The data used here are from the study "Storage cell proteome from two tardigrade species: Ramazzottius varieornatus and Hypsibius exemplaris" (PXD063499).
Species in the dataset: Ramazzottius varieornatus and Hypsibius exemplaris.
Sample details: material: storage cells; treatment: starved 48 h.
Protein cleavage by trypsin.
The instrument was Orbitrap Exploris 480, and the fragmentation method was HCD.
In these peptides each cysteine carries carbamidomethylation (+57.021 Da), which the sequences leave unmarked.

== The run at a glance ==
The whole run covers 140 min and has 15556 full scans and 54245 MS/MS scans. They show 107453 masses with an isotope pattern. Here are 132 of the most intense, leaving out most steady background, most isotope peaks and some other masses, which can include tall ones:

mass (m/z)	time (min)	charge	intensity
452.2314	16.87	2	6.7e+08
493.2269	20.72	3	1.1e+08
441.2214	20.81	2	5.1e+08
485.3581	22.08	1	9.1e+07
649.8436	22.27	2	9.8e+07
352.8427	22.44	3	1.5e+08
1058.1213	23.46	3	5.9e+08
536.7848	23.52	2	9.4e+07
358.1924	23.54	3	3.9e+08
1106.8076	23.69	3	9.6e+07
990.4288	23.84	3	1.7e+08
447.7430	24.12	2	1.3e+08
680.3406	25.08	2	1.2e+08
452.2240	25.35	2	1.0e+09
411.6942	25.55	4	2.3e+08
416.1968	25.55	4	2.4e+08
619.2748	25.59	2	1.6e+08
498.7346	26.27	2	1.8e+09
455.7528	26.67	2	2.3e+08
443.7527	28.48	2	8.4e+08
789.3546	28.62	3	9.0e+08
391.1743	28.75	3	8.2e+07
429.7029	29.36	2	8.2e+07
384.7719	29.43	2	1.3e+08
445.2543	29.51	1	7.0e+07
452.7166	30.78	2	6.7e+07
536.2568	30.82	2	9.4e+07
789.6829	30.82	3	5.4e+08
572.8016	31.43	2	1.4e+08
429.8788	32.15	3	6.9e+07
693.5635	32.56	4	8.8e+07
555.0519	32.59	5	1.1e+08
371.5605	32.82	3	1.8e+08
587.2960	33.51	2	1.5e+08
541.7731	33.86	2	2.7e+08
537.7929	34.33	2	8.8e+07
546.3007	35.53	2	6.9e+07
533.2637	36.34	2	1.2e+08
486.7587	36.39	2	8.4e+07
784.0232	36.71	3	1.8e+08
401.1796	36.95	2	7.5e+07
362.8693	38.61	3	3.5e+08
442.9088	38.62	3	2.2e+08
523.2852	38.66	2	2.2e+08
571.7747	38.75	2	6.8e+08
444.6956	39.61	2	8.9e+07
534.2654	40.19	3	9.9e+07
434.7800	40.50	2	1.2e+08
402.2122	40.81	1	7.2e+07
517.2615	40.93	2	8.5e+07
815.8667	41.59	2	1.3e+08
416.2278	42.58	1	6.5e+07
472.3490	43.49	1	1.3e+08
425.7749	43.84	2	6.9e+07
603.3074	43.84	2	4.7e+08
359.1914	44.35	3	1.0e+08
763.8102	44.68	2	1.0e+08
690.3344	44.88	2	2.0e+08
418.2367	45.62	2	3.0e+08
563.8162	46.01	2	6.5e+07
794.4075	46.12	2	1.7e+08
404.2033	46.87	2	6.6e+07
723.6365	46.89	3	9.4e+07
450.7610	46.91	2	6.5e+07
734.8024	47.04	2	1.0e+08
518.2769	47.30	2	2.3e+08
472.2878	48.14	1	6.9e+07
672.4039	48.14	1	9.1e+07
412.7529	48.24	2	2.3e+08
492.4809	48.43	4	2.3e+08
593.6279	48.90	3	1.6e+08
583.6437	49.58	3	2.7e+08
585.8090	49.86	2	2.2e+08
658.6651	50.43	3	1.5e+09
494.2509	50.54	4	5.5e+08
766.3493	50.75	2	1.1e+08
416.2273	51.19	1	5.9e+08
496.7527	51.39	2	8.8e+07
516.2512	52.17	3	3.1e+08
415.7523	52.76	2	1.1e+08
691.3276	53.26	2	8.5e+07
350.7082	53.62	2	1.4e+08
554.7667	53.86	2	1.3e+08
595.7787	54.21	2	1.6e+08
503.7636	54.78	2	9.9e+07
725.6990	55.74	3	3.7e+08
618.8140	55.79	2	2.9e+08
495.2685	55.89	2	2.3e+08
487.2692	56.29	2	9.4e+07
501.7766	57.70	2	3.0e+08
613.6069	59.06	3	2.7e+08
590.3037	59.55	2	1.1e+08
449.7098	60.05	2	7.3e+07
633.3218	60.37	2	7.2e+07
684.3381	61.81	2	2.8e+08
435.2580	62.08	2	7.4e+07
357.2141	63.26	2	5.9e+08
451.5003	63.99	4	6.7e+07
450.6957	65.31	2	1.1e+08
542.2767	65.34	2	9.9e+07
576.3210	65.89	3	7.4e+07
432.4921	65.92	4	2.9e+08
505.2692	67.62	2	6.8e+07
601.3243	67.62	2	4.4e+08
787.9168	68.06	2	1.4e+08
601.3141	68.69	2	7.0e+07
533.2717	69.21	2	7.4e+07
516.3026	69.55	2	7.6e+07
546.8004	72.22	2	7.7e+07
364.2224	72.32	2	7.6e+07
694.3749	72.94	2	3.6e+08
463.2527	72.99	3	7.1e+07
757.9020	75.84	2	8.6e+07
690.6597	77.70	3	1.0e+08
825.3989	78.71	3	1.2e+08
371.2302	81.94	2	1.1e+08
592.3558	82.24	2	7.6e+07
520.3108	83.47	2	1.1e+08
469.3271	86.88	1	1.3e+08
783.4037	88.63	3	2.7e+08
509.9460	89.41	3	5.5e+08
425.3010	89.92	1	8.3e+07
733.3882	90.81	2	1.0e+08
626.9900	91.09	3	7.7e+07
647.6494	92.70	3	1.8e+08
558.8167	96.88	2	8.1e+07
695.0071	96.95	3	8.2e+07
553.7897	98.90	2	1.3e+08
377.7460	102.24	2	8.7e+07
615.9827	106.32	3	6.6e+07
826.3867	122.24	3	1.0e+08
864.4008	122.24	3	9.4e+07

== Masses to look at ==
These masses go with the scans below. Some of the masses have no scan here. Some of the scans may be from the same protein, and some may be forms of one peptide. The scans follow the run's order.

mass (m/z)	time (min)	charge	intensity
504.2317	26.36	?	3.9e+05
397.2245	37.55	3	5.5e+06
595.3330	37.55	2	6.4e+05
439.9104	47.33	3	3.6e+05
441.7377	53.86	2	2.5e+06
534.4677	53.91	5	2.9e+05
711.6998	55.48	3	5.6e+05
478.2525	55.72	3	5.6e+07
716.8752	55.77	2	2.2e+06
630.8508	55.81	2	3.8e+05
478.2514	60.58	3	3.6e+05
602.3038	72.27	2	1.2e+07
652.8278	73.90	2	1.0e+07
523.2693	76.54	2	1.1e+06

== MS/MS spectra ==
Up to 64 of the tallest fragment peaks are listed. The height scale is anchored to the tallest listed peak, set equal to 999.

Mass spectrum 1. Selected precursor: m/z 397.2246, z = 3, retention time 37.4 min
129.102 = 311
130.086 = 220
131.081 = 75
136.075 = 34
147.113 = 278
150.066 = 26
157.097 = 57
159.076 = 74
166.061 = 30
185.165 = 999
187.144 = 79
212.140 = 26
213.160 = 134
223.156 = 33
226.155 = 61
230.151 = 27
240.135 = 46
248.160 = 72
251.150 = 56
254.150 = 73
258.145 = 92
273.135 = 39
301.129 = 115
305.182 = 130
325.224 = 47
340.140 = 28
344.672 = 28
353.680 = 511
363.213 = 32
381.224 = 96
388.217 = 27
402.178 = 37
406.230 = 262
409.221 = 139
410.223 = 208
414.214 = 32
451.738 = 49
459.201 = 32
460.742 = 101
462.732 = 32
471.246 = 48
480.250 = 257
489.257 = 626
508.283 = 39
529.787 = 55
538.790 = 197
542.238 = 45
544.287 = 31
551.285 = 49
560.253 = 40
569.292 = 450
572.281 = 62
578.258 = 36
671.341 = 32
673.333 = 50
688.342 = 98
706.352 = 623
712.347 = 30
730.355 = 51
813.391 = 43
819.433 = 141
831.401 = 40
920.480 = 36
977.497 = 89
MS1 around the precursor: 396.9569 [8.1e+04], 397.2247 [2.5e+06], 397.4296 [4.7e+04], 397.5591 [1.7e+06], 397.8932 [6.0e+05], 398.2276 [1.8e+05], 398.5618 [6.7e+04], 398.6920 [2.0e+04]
Match: LVGTIHYTGTK
Probability: 99%
Interpreted peaks: [(147.113, "y_1"), (248.160, "y_2"), (305.182, "y_3"), (406.230, "y_4"), (569.292, "y_5"), (706.352, "y_6"), (353.680, "y_6++"), (819.433, "y_7"), (410.223, "y_7++"), (920.480, "y_8"), (460.742, "y_8++"), (977.497, "y_9"), (489.257, "y_9++"), (538.790, "y_10++"), (213.160, "b_2"), (129.102, "y_1-H2O"), (130.086, "y_1-NH3"), (230.151, "y_2-H2O"), (388.217, "y_4-H2O"), (551.285, "y_5-H2O"), (688.342, "y_6-H2O"), (344.672, "y_6-H2O++"), (451.738, "y_8-H2O++"), (480.250, "y_9-H2O++"), (529.787, "y_10-H2O++"), (185.165, "a_2"), (131.081, "int. GT-CO"), (157.097, "int. VG"), (159.076, "int. GT"), (223.156, "int. IH-CO"), (240.135, "int. VGT-H2O"), (251.150, "int. IH"), (258.145, "int. VGT"), (273.135, "int. HY-CO"), (301.129, "int. HY"), (402.178, "int. HYT"), (409.221, "int. GTIH"), (414.214, "int. IHY"), (459.201, "int. HYTG"), (136.075, "immonium Y")]

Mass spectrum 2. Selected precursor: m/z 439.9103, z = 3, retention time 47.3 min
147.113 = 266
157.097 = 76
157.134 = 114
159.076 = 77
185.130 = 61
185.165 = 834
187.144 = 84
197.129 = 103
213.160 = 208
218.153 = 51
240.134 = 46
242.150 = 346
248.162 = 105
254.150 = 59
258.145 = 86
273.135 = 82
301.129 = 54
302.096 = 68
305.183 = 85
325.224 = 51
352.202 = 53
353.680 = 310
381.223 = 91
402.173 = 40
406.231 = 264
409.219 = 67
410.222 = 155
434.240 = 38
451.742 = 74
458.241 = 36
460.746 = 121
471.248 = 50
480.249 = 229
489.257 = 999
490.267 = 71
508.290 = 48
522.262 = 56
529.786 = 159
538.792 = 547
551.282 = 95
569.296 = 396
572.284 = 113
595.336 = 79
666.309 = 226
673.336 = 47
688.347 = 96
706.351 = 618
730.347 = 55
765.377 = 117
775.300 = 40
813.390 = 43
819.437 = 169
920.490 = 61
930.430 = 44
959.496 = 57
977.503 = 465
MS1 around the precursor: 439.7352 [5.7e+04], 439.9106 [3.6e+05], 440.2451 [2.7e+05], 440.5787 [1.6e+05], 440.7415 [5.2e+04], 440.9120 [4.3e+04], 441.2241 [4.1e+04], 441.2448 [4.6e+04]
Relative to scan 1, the neutral mass is about 128.06 Da heavier. Recurring here: that scan's y_6++, y_7, y_7++, y_8, y_8++, y_9, y_9++ and y_10++.
Match: GALVGTIHYTGTK
Probability: 99%
Interpreted peaks: [(147.113, "y_1"), (248.162, "y_2"), (305.183, "y_3"), (406.231, "y_4"), (569.296, "y_5"), (706.351, "y_6"), (353.680, "y_6++"), (819.437, "y_7"), (410.222, "y_7++"), (920.490, "y_8"), (460.746, "y_8++"), (977.503, "y_9"), (489.257, "y_9++"), (538.792, "y_10++"), (595.336, "y_11++"), (242.150, "b_3"), (551.282, "y_5-H2O"), (688.347, "y_6-H2O"), (451.742, "y_8-H2O++"), (959.496, "y_9-H2O"), (480.249, "y_9-H2O++"), (529.786, "y_10-H2O++"), (434.240, "parent-NH3+++"), (157.097, "int. VG"), (157.134, "int. AL-CO"), (159.076, "int. GT"), (185.130, "int. AL"), (185.165, "int. LV-CO"), (213.160, "int. LV"), (240.134, "int. VGT-H2O"), (258.145, "int. VGT"), (273.135, "int. HY-CO"), (301.129, "int. HY"), (352.202, "int. TIH"), (409.219, "int. GTIH")]

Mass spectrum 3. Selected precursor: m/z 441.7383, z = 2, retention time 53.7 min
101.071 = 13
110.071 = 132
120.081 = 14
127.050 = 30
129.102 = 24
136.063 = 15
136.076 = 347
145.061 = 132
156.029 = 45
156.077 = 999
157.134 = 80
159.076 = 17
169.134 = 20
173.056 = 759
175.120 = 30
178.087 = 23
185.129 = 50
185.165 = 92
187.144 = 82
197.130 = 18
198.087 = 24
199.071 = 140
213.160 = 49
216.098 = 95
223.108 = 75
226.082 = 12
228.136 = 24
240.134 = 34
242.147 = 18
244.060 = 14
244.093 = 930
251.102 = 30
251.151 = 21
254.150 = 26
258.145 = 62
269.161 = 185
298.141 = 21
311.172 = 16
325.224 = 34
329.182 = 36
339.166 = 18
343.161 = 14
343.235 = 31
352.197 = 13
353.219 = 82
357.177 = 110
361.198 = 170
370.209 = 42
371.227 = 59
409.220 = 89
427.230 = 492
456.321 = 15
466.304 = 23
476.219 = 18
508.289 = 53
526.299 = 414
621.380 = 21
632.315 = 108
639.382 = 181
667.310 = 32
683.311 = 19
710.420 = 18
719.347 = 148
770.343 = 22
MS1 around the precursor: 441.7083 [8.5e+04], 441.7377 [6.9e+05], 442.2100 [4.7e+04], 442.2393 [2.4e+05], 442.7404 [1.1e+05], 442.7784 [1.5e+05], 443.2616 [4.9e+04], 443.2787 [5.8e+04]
Match: DGALVGTIH
Probability: 99%
Interpreted peaks: [(156.077, "y_1"), (269.161, "y_2"), (370.209, "y_3"), (427.230, "y_4"), (526.299, "y_5"), (639.382, "y_6"), (710.420, "y_7"), (173.056, "b_2"), (244.093, "b_3"), (357.177, "b_4"), (251.151, "y_2-H2O"), (352.197, "y_3-H2O"), (409.220, "y_4-H2O"), (508.289, "y_5-H2O"), (226.082, "b_3-H2O"), (339.166, "b_4-H2O"), (145.061, "a_2"), (216.098, "a_3"), (329.182, "a_4"), (157.134, "int. AL-CO"), (159.076, "int. GT"), (185.129, "int. AL"), (185.165, "int. LV-CO"), (213.160, "int. LV"), (240.134, "int. VGT-H2O"), (258.145, "int. VGT"), (371.227, "int. LVGT"), (110.071, "immonium H")]

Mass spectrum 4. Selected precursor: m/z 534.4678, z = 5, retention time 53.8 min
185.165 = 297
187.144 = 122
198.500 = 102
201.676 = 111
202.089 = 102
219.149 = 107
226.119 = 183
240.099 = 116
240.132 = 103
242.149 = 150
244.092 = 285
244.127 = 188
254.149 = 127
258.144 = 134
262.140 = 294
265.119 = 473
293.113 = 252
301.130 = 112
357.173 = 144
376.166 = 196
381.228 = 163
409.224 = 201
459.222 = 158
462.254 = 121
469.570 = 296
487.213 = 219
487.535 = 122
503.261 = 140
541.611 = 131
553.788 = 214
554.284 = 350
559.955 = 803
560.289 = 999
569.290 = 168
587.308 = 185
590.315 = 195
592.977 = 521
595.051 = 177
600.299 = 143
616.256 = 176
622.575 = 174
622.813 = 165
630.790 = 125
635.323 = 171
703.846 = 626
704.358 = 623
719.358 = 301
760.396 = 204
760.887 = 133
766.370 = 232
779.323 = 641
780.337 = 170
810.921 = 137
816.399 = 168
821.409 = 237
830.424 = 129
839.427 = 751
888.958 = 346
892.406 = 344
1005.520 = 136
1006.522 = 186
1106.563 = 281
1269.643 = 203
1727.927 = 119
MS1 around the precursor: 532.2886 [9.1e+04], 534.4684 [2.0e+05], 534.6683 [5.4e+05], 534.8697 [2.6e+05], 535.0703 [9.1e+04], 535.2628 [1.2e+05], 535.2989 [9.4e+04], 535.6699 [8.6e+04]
Match: YEDKDGALVGTIHYTGTKEQSLDK
Probability: 99%
Interpreted peaks: [(262.140, "y_2"), (462.254, "y_4"), (590.315, "y_5"), (719.358, "y_6"), (1005.520, "y_9"), (503.261, "y_9++"), (1106.563, "y_10"), (553.788, "y_10++"), (1269.643, "y_11"), (635.323, "y_11++"), (703.846, "y_12++"), (469.570, "y_12+++"), (760.396, "y_13++"), (810.921, "y_14++"), (839.427, "y_15++"), (559.955, "y_15+++"), (888.958, "y_16++"), (592.977, "y_16+++"), (293.113, "b_2"), (779.323, "b_7"), (892.406, "b_8"), (244.127, "y_2-H2O"), (830.424, "y_7-NH3"), (622.813, "b_12-H2O++"), (265.119, "a_2"), (242.149, "int. GAL"), (244.092, "int. DGA"), (258.144, "int. KE"), (301.130, "int. HY"), (560.289, "y_15+++ isotope")]

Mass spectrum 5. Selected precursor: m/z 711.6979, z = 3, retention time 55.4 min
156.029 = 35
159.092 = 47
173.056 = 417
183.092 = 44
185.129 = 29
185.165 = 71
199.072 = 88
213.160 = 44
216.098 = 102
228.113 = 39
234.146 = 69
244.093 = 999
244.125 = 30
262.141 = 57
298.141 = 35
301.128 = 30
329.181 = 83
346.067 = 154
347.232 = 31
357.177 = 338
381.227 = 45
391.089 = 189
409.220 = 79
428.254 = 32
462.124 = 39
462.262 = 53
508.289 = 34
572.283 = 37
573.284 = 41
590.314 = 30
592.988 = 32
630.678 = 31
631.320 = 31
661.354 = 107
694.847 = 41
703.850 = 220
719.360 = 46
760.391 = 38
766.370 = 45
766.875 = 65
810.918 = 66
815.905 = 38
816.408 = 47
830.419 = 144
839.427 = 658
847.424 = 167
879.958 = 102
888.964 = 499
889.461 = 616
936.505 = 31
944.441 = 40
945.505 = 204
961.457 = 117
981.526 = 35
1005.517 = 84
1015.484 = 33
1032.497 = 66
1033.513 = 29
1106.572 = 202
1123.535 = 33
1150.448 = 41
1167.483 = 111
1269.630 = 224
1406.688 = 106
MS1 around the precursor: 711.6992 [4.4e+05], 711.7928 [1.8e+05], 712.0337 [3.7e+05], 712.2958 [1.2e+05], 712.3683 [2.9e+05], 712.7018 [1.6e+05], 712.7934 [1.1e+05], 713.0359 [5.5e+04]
Against scan 4, this peptide measures about 535.23 Da lighter. Recurring here: scan 4's y_9, y_10, y_11, y_12++, y_13++, y_14++, y_15++ and y_16++. Shifted by that mass: scan 4's b_7 to 244.093 (b_3 here), b_8 to 357.177 (b_4 here).
Match: DGALVGTIHYTGTKEQSLDK
Probability: 99%
Interpreted peaks: [(262.141, "y_2"), (462.262, "y_4"), (590.314, "y_5"), (719.360, "y_6"), (1005.517, "y_9"), (1106.572, "y_10"), (1269.630, "y_11"), (1406.688, "y_12"), (703.850, "y_12++"), (760.391, "y_13++"), (810.918, "y_14++"), (839.427, "y_15++"), (888.964, "y_16++"), (945.505, "y_17++"), (173.056, "b_2"), (244.093, "b_3"), (357.177, "b_4"), (244.125, "y_2-H2O"), (573.284, "y_5-NH3"), (830.419, "y_7-NH3"), (694.847, "y_12-H2O++"), (879.958, "y_16-H2O++"), (936.505, "y_17-H2O++"), (216.098, "a_3"), (329.181, "a_4"), (185.129, "int. AL"), (185.165, "int. LV-CO"), (213.160, "int. LV"), (301.128, "int. HY"), (409.220, "int. GTIH"), (889.461, "y_16++ isotope")]

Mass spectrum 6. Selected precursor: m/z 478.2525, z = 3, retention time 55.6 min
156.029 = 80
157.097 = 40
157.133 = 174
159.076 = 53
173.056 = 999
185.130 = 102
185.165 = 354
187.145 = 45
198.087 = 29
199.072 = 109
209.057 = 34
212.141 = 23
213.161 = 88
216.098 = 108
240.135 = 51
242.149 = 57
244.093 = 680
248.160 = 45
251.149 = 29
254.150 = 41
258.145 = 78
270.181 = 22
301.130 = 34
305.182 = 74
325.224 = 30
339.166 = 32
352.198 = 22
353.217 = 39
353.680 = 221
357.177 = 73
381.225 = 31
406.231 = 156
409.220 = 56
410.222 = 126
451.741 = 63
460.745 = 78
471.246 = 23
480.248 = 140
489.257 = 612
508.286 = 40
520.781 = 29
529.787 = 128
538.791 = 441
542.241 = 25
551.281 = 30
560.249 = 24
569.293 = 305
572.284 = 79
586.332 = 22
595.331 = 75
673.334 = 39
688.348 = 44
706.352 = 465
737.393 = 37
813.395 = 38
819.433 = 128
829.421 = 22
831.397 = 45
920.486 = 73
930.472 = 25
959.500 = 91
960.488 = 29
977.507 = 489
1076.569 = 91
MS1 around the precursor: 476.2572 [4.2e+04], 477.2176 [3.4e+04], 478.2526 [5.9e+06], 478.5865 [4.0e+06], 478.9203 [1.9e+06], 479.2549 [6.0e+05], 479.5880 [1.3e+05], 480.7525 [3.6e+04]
Compared with scan 2, the neutral mass is about 115.03 Da heavier. The peaks in common include that scan's y_7, y_7++, y_8, y_8++, y_9, y_9++, y_10++ and y_11++. Moved by the same mass: that scan's b_3 to 357.177 (b_4 here).
Match: DGALVGTIHYTGTK
Probability: 99%
Interpreted peaks: [(248.160, "y_2"), (305.182, "y_3"), (406.231, "y_4"), (569.293, "y_5"), (706.352, "y_6"), (353.680, "y_6++"), (819.433, "y_7"), (410.222, "y_7++"), (920.486, "y_8"), (460.745, "y_8++"), (977.507, "y_9"), (489.257, "y_9++"), (1076.569, "y_10"), (538.791, "y_10++"), (595.331, "y_11++"), (173.056, "b_2"), (244.093, "b_3"), (357.177, "b_4"), (551.281, "y_5-H2O"), (688.348, "y_6-H2O"), (451.741, "y_8-H2O++"), (959.500, "y_9-H2O"), (960.488, "y_9-NH3"), (480.248, "y_9-H2O++"), (529.787, "y_10-H2O++"), (586.332, "y_11-H2O++"), (339.166, "b_4-H2O"), (216.098, "a_3"), (157.097, "int. VG"), (157.133, "int. AL-CO"), (159.076, "int. GT"), (185.130, "int. AL"), (185.165, "int. LV-CO"), (213.161, "int. LV"), (240.135, "int. VGT-H2O"), (242.149, "int. GAL"), (251.149, "int. IH"), (258.145, "int. VGT"), (270.181, "int. LVG"), (301.130, "int. HY"), (352.198, "int. TIH"), (409.220, "int. GTIH")]

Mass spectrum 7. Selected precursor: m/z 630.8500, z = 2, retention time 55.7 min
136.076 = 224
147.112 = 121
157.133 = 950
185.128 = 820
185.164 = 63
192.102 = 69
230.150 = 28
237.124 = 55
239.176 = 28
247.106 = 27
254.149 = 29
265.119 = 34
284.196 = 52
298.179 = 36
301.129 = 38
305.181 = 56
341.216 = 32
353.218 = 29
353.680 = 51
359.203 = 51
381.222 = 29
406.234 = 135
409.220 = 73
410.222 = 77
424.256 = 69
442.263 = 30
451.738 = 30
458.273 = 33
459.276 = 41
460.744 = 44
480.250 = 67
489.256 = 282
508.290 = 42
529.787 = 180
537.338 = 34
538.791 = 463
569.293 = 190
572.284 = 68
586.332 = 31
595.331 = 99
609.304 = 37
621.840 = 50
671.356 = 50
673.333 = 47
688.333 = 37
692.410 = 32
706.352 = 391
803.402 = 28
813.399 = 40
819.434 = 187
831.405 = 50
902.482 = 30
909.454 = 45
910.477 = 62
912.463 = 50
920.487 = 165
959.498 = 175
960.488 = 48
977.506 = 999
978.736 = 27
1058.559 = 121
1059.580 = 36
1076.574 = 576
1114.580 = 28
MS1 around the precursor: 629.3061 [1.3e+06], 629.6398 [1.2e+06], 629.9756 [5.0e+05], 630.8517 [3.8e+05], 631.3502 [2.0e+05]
Against scan 2, the neutral mass is about 57.02 Da lighter. The peaks in common include scan 2's y_7, y_7++, y_8, y_8++, y_9, y_9++, y_10++ and y_11++. Shifted by that mass: that scan's b_3 to 185.128 (b_2 here).
Match: ALVGTIHYTGTK
Probability: 99%
Interpreted peaks: [(147.112, "y_1"), (305.181, "y_3"), (406.234, "y_4"), (569.293, "y_5"), (706.352, "y_6"), (353.680, "y_6++"), (819.434, "y_7"), (410.222, "y_7++"), (920.487, "y_8"), (460.744, "y_8++"), (977.506, "y_9"), (489.256, "y_9++"), (1076.574, "y_10"), (538.791, "y_10++"), (595.331, "y_11++"), (185.128, "b_2"), (284.196, "b_3"), (341.216, "b_4"), (442.263, "b_5"), (692.410, "b_7"), (1114.580, "b_11"), (230.150, "y_2-H2O"), (688.333, "y_6-H2O"), (902.482, "y_8-H2O"), (451.738, "y_8-H2O++"), (959.498, "y_9-H2O"), (960.488, "y_9-NH3"), (480.250, "y_9-H2O++"), (1058.559, "y_10-H2O"), (529.787, "y_10-H2O++"), (586.332, "y_11-H2O++"), (424.256, "b_5-H2O"), (537.338, "b_6-H2O"), (157.133, "a_2"), (621.840, "parent-H2O++"), (237.124, "int. YT-CO"), (247.106, "int. YT-H2O"), (265.119, "int. YT"), (301.129, "int. HY"), (409.220, "int. GTIH"), (136.076, "immonium Y")]

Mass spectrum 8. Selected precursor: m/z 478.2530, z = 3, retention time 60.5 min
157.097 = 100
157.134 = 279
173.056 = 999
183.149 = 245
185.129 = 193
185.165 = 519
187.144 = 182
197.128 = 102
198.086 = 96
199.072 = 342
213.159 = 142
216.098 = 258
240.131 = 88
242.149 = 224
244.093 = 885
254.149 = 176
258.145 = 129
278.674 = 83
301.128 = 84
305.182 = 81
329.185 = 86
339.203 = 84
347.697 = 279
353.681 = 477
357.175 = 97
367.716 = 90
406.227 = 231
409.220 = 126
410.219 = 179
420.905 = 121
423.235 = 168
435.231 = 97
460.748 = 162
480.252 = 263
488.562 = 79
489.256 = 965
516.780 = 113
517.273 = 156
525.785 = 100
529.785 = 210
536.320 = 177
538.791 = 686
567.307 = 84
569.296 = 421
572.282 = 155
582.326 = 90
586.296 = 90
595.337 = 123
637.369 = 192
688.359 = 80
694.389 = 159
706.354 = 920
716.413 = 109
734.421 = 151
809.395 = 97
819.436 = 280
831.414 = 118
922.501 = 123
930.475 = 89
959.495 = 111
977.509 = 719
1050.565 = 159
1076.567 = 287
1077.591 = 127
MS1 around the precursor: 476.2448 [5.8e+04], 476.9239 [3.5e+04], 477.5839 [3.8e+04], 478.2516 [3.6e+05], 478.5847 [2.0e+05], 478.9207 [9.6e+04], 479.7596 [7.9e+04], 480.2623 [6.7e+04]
The same precursor as scan 6, but 5 min later. The peaks in common include scan 6's y_7, y_7++, y_8++, y_9, y_9++, y_10, y_10++ and y_11++.
Match: DGALVGTIHYTGTK
Probability: 99%
Interpreted peaks: [(305.182, "y_3"), (406.227, "y_4"), (569.296, "y_5"), (706.354, "y_6"), (353.681, "y_6++"), (819.436, "y_7"), (410.219, "y_7++"), (460.748, "y_8++"), (977.509, "y_9"), (489.256, "y_9++"), (1076.567, "y_10"), (538.791, "y_10++"), (595.337, "y_11++"), (420.905, "y_12+++"), (173.056, "b_2"), (244.093, "b_3"), (357.175, "b_4"), (959.495, "y_9-H2O"), (480.252, "y_9-H2O++"), (529.785, "y_10-H2O++"), (216.098, "a_3"), (329.185, "a_4"), (157.097, "int. VG"), (157.134, "int. AL-CO"), (185.129, "int. AL"), (185.165, "int. LV-CO"), (213.159, "int. LV"), (242.149, "int. GAL"), (258.145, "int. VGT"), (301.128, "int. HY"), (409.220, "int. GTIH")]

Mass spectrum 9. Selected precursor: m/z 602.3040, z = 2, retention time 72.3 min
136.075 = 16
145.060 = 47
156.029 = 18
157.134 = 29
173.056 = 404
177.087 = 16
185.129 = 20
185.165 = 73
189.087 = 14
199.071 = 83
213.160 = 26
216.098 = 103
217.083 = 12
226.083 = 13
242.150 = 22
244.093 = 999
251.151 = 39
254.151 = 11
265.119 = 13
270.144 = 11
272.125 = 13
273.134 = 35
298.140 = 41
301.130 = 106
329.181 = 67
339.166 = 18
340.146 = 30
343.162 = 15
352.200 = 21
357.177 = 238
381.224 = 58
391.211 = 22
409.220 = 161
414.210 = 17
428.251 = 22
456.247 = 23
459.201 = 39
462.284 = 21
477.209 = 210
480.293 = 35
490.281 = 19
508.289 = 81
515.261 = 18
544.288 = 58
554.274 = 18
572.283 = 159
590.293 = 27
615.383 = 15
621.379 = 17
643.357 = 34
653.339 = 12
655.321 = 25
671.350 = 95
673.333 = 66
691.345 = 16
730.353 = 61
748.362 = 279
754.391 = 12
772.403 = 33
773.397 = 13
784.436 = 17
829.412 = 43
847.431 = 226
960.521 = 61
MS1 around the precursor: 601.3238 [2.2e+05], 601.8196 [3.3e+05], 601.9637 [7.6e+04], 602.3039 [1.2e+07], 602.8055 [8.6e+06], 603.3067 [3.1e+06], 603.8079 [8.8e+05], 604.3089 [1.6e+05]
Against scan 6, this peptide measures about 229.14 Da lighter. The peaks in common include that scan's b_2, b_3 and b_4. Moved by the same mass: that scan's y_4 to 177.087 (y_2 here), y_5 to 340.146 (y_3 here), y_6 to 477.209 (y_4 here), y_7 to 590.293 (y_5 here), y_8 to 691.345 (y_6 here).
Match: DGALVGTIHYTG
Probability: 99%
Interpreted peaks: [(177.087, "y_2"), (340.146, "y_3"), (477.209, "y_4"), (590.293, "y_5"), (691.345, "y_6"), (748.362, "y_7"), (847.431, "y_8"), (960.521, "y_9"), (173.056, "b_2"), (244.093, "b_3"), (357.177, "b_4"), (456.247, "b_5"), (459.201, "y_4-H2O"), (572.283, "y_5-H2O"), (673.333, "y_6-H2O"), (730.353, "y_7-H2O"), (226.083, "b_3-H2O"), (339.166, "b_4-H2O"), (145.060, "a_2"), (216.098, "a_3"), (329.181, "a_4"), (428.251, "a_5"), (157.134, "int. AL-CO"), (185.129, "int. AL"), (185.165, "int. LV-CO"), (213.160, "int. LV"), (242.150, "int. GAL"), (251.151, "int. IH"), (265.119, "int. YT"), (273.134, "int. HY-CO"), (301.130, "int. HY"), (352.200, "int. TIH"), (409.220, "int. GTIH"), (515.261, "int. TIHY"), (136.075, "immonium Y")]

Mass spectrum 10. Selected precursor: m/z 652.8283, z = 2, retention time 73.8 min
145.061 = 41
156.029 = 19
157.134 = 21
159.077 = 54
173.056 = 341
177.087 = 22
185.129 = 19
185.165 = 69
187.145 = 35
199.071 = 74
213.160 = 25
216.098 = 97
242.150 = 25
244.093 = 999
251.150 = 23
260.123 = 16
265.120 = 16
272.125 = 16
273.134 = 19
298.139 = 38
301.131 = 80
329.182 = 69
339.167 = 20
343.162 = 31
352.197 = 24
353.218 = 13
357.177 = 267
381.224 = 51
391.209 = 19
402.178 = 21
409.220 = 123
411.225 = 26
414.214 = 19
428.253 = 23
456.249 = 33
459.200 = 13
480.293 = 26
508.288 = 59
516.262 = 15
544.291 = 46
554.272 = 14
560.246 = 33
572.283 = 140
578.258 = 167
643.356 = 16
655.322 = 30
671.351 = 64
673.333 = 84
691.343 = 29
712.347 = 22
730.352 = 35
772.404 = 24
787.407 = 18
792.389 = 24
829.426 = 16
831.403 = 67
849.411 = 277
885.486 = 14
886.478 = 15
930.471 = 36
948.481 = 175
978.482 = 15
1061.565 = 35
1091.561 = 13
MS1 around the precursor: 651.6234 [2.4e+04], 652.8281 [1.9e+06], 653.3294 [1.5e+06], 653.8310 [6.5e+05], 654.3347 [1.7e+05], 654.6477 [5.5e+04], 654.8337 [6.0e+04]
Relative to scan 9, the neutral mass is about 101.05 Da heavier. Shared peaks include scan 9's b_2, b_3, b_4 and b_5. Moved by the same mass: scan 9's y_4 to 578.258 (y_5 here), y_5 to 691.343 (y_6 here), y_6 to 792.389 (y_7 here), y_7 to 849.411 (y_8 here), y_8 to 948.481 (y_9 here).
Match: DGALVGTIHYTGT
Probability: 99%
Interpreted peaks: [(177.087, "y_2"), (578.258, "y_5"), (691.343, "y_6"), (792.389, "y_7"), (849.411, "y_8"), (948.481, "y_9"), (1061.565, "y_10"), (173.056, "b_2"), (244.093, "b_3"), (357.177, "b_4"), (456.249, "b_5"), (159.077, "y_2-H2O"), (260.123, "y_3-H2O"), (560.246, "y_5-H2O"), (673.333, "y_6-H2O"), (831.403, "y_8-H2O"), (930.471, "y_9-H2O"), (339.167, "b_4-H2O"), (145.061, "a_2"), (216.098, "a_3"), (329.182, "a_4"), (428.253, "a_5"), (157.134, "int. AL-CO"), (185.129, "int. AL"), (185.165, "int. LV-CO"), (213.160, "int. LV"), (242.150, "int. GAL"), (251.150, "int. IH"), (265.120, "int. YT"), (273.134, "int. HY-CO"), (301.131, "int. HY"), (352.197, "int. TIH"), (402.178, "int. HYT"), (409.220, "int. GTIH"), (414.214, "int. IHY"), (459.200, "int. HYTG")]

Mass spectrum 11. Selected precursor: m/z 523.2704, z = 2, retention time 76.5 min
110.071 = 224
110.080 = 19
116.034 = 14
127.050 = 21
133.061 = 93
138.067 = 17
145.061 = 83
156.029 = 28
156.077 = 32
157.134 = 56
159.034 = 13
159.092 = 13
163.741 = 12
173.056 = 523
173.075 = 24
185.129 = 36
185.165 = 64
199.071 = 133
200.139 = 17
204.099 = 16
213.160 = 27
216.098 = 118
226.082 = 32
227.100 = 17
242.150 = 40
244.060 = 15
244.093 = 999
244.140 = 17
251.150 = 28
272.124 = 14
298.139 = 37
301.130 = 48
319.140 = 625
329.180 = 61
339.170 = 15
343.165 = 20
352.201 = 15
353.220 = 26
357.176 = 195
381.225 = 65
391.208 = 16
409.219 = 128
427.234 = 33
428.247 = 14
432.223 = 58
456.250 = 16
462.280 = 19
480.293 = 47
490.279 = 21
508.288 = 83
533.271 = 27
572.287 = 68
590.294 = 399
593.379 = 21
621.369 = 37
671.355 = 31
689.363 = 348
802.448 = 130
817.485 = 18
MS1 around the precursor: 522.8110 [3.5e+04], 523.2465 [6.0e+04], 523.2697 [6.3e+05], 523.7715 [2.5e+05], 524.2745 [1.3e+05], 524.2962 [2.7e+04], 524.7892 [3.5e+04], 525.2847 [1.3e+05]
Against scan 9, the neutral mass is about 158.07 Da lighter. Shared peaks include scan 9's b_2, b_3, b_4 and b_5. Moved by the same mass: that scan's y_4 to 319.140 (y_2 here), y_5 to 432.223 (y_3 here), y_6 to 533.271 (y_4 here), y_7 to 590.294 (y_5 here), y_8 to 689.363 (y_6 here).
Match: DGALVGTIHY
Probability: 99%
Interpreted peaks: [(319.140, "y_2"), (432.223, "y_3"), (533.271, "y_4"), (590.294, "y_5"), (689.363, "y_6"), (802.448, "y_7"), (173.056, "b_2"), (244.093, "b_3"), (357.176, "b_4"), (456.250, "b_5"), (301.130, "y_2-H2O"), (572.287, "y_5-H2O"), (671.355, "y_6-H2O"), (226.082, "b_3-H2O"), (339.170, "b_4-H2O"), (145.061, "a_2"), (216.098, "a_3"), (329.180, "a_4"), (428.247, "a_5"), (157.134, "int. AL-CO"), (185.129, "int. AL"), (185.165, "int. LV-CO"), (213.160, "int. LV"), (242.150, "int. GAL"), (251.150, "int. IH"), (352.201, "int. TIH"), (409.219, "int. GTIH"), (110.071, "immonium H")]

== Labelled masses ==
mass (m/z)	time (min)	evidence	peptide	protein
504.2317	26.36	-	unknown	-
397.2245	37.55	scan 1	LVGTIHYTGTK	SAHS8 (A0A1D1UJQ1)
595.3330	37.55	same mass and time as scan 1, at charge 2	LVGTIHYTGTK	SAHS8 (A0A1D1UJQ1)
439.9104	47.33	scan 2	GALVGTIHYTGTK	SAHS8 (A0A1D1UJQ1)
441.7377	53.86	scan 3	DGALVGTIH	SAHS8 (A0A1D1UJQ1)
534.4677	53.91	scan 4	YEDKDGALVGTIHYTGTKEQSLDK	SAHS8 (A0A1D1UJQ1)
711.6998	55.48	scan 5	DGALVGTIHYTGTKEQSLDK	SAHS8 (A0A1D1UJQ1)
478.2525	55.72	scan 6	DGALVGTIHYTGTK	SAHS8 (A0A1D1UJQ1)
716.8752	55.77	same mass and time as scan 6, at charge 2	DGALVGTIHYTGTK	SAHS8 (A0A1D1UJQ1)
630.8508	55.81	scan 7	ALVGTIHYTGTK	SAHS8 (A0A1D1UJQ1)
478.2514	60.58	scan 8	DGALVGTIHYTGTK	SAHS8 (A0A1D1UJQ1)
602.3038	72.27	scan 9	DGALVGTIHYTG	SAHS8 (A0A1D1UJQ1)
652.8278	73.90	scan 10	DGALVGTIHYTGT	SAHS8 (A0A1D1UJQ1)
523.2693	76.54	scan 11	DGALVGTIHY	SAHS8 (A0A1D1UJQ1)

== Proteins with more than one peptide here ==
- Scans 1, 2, 3, 4, 5, 6, 7, 8, 9, 10 and 11: 10 peptides of SAHS8 (RvY_02430-1, A0A1D1UJQ1). These scans cover residues 118-141 of its 173 residues.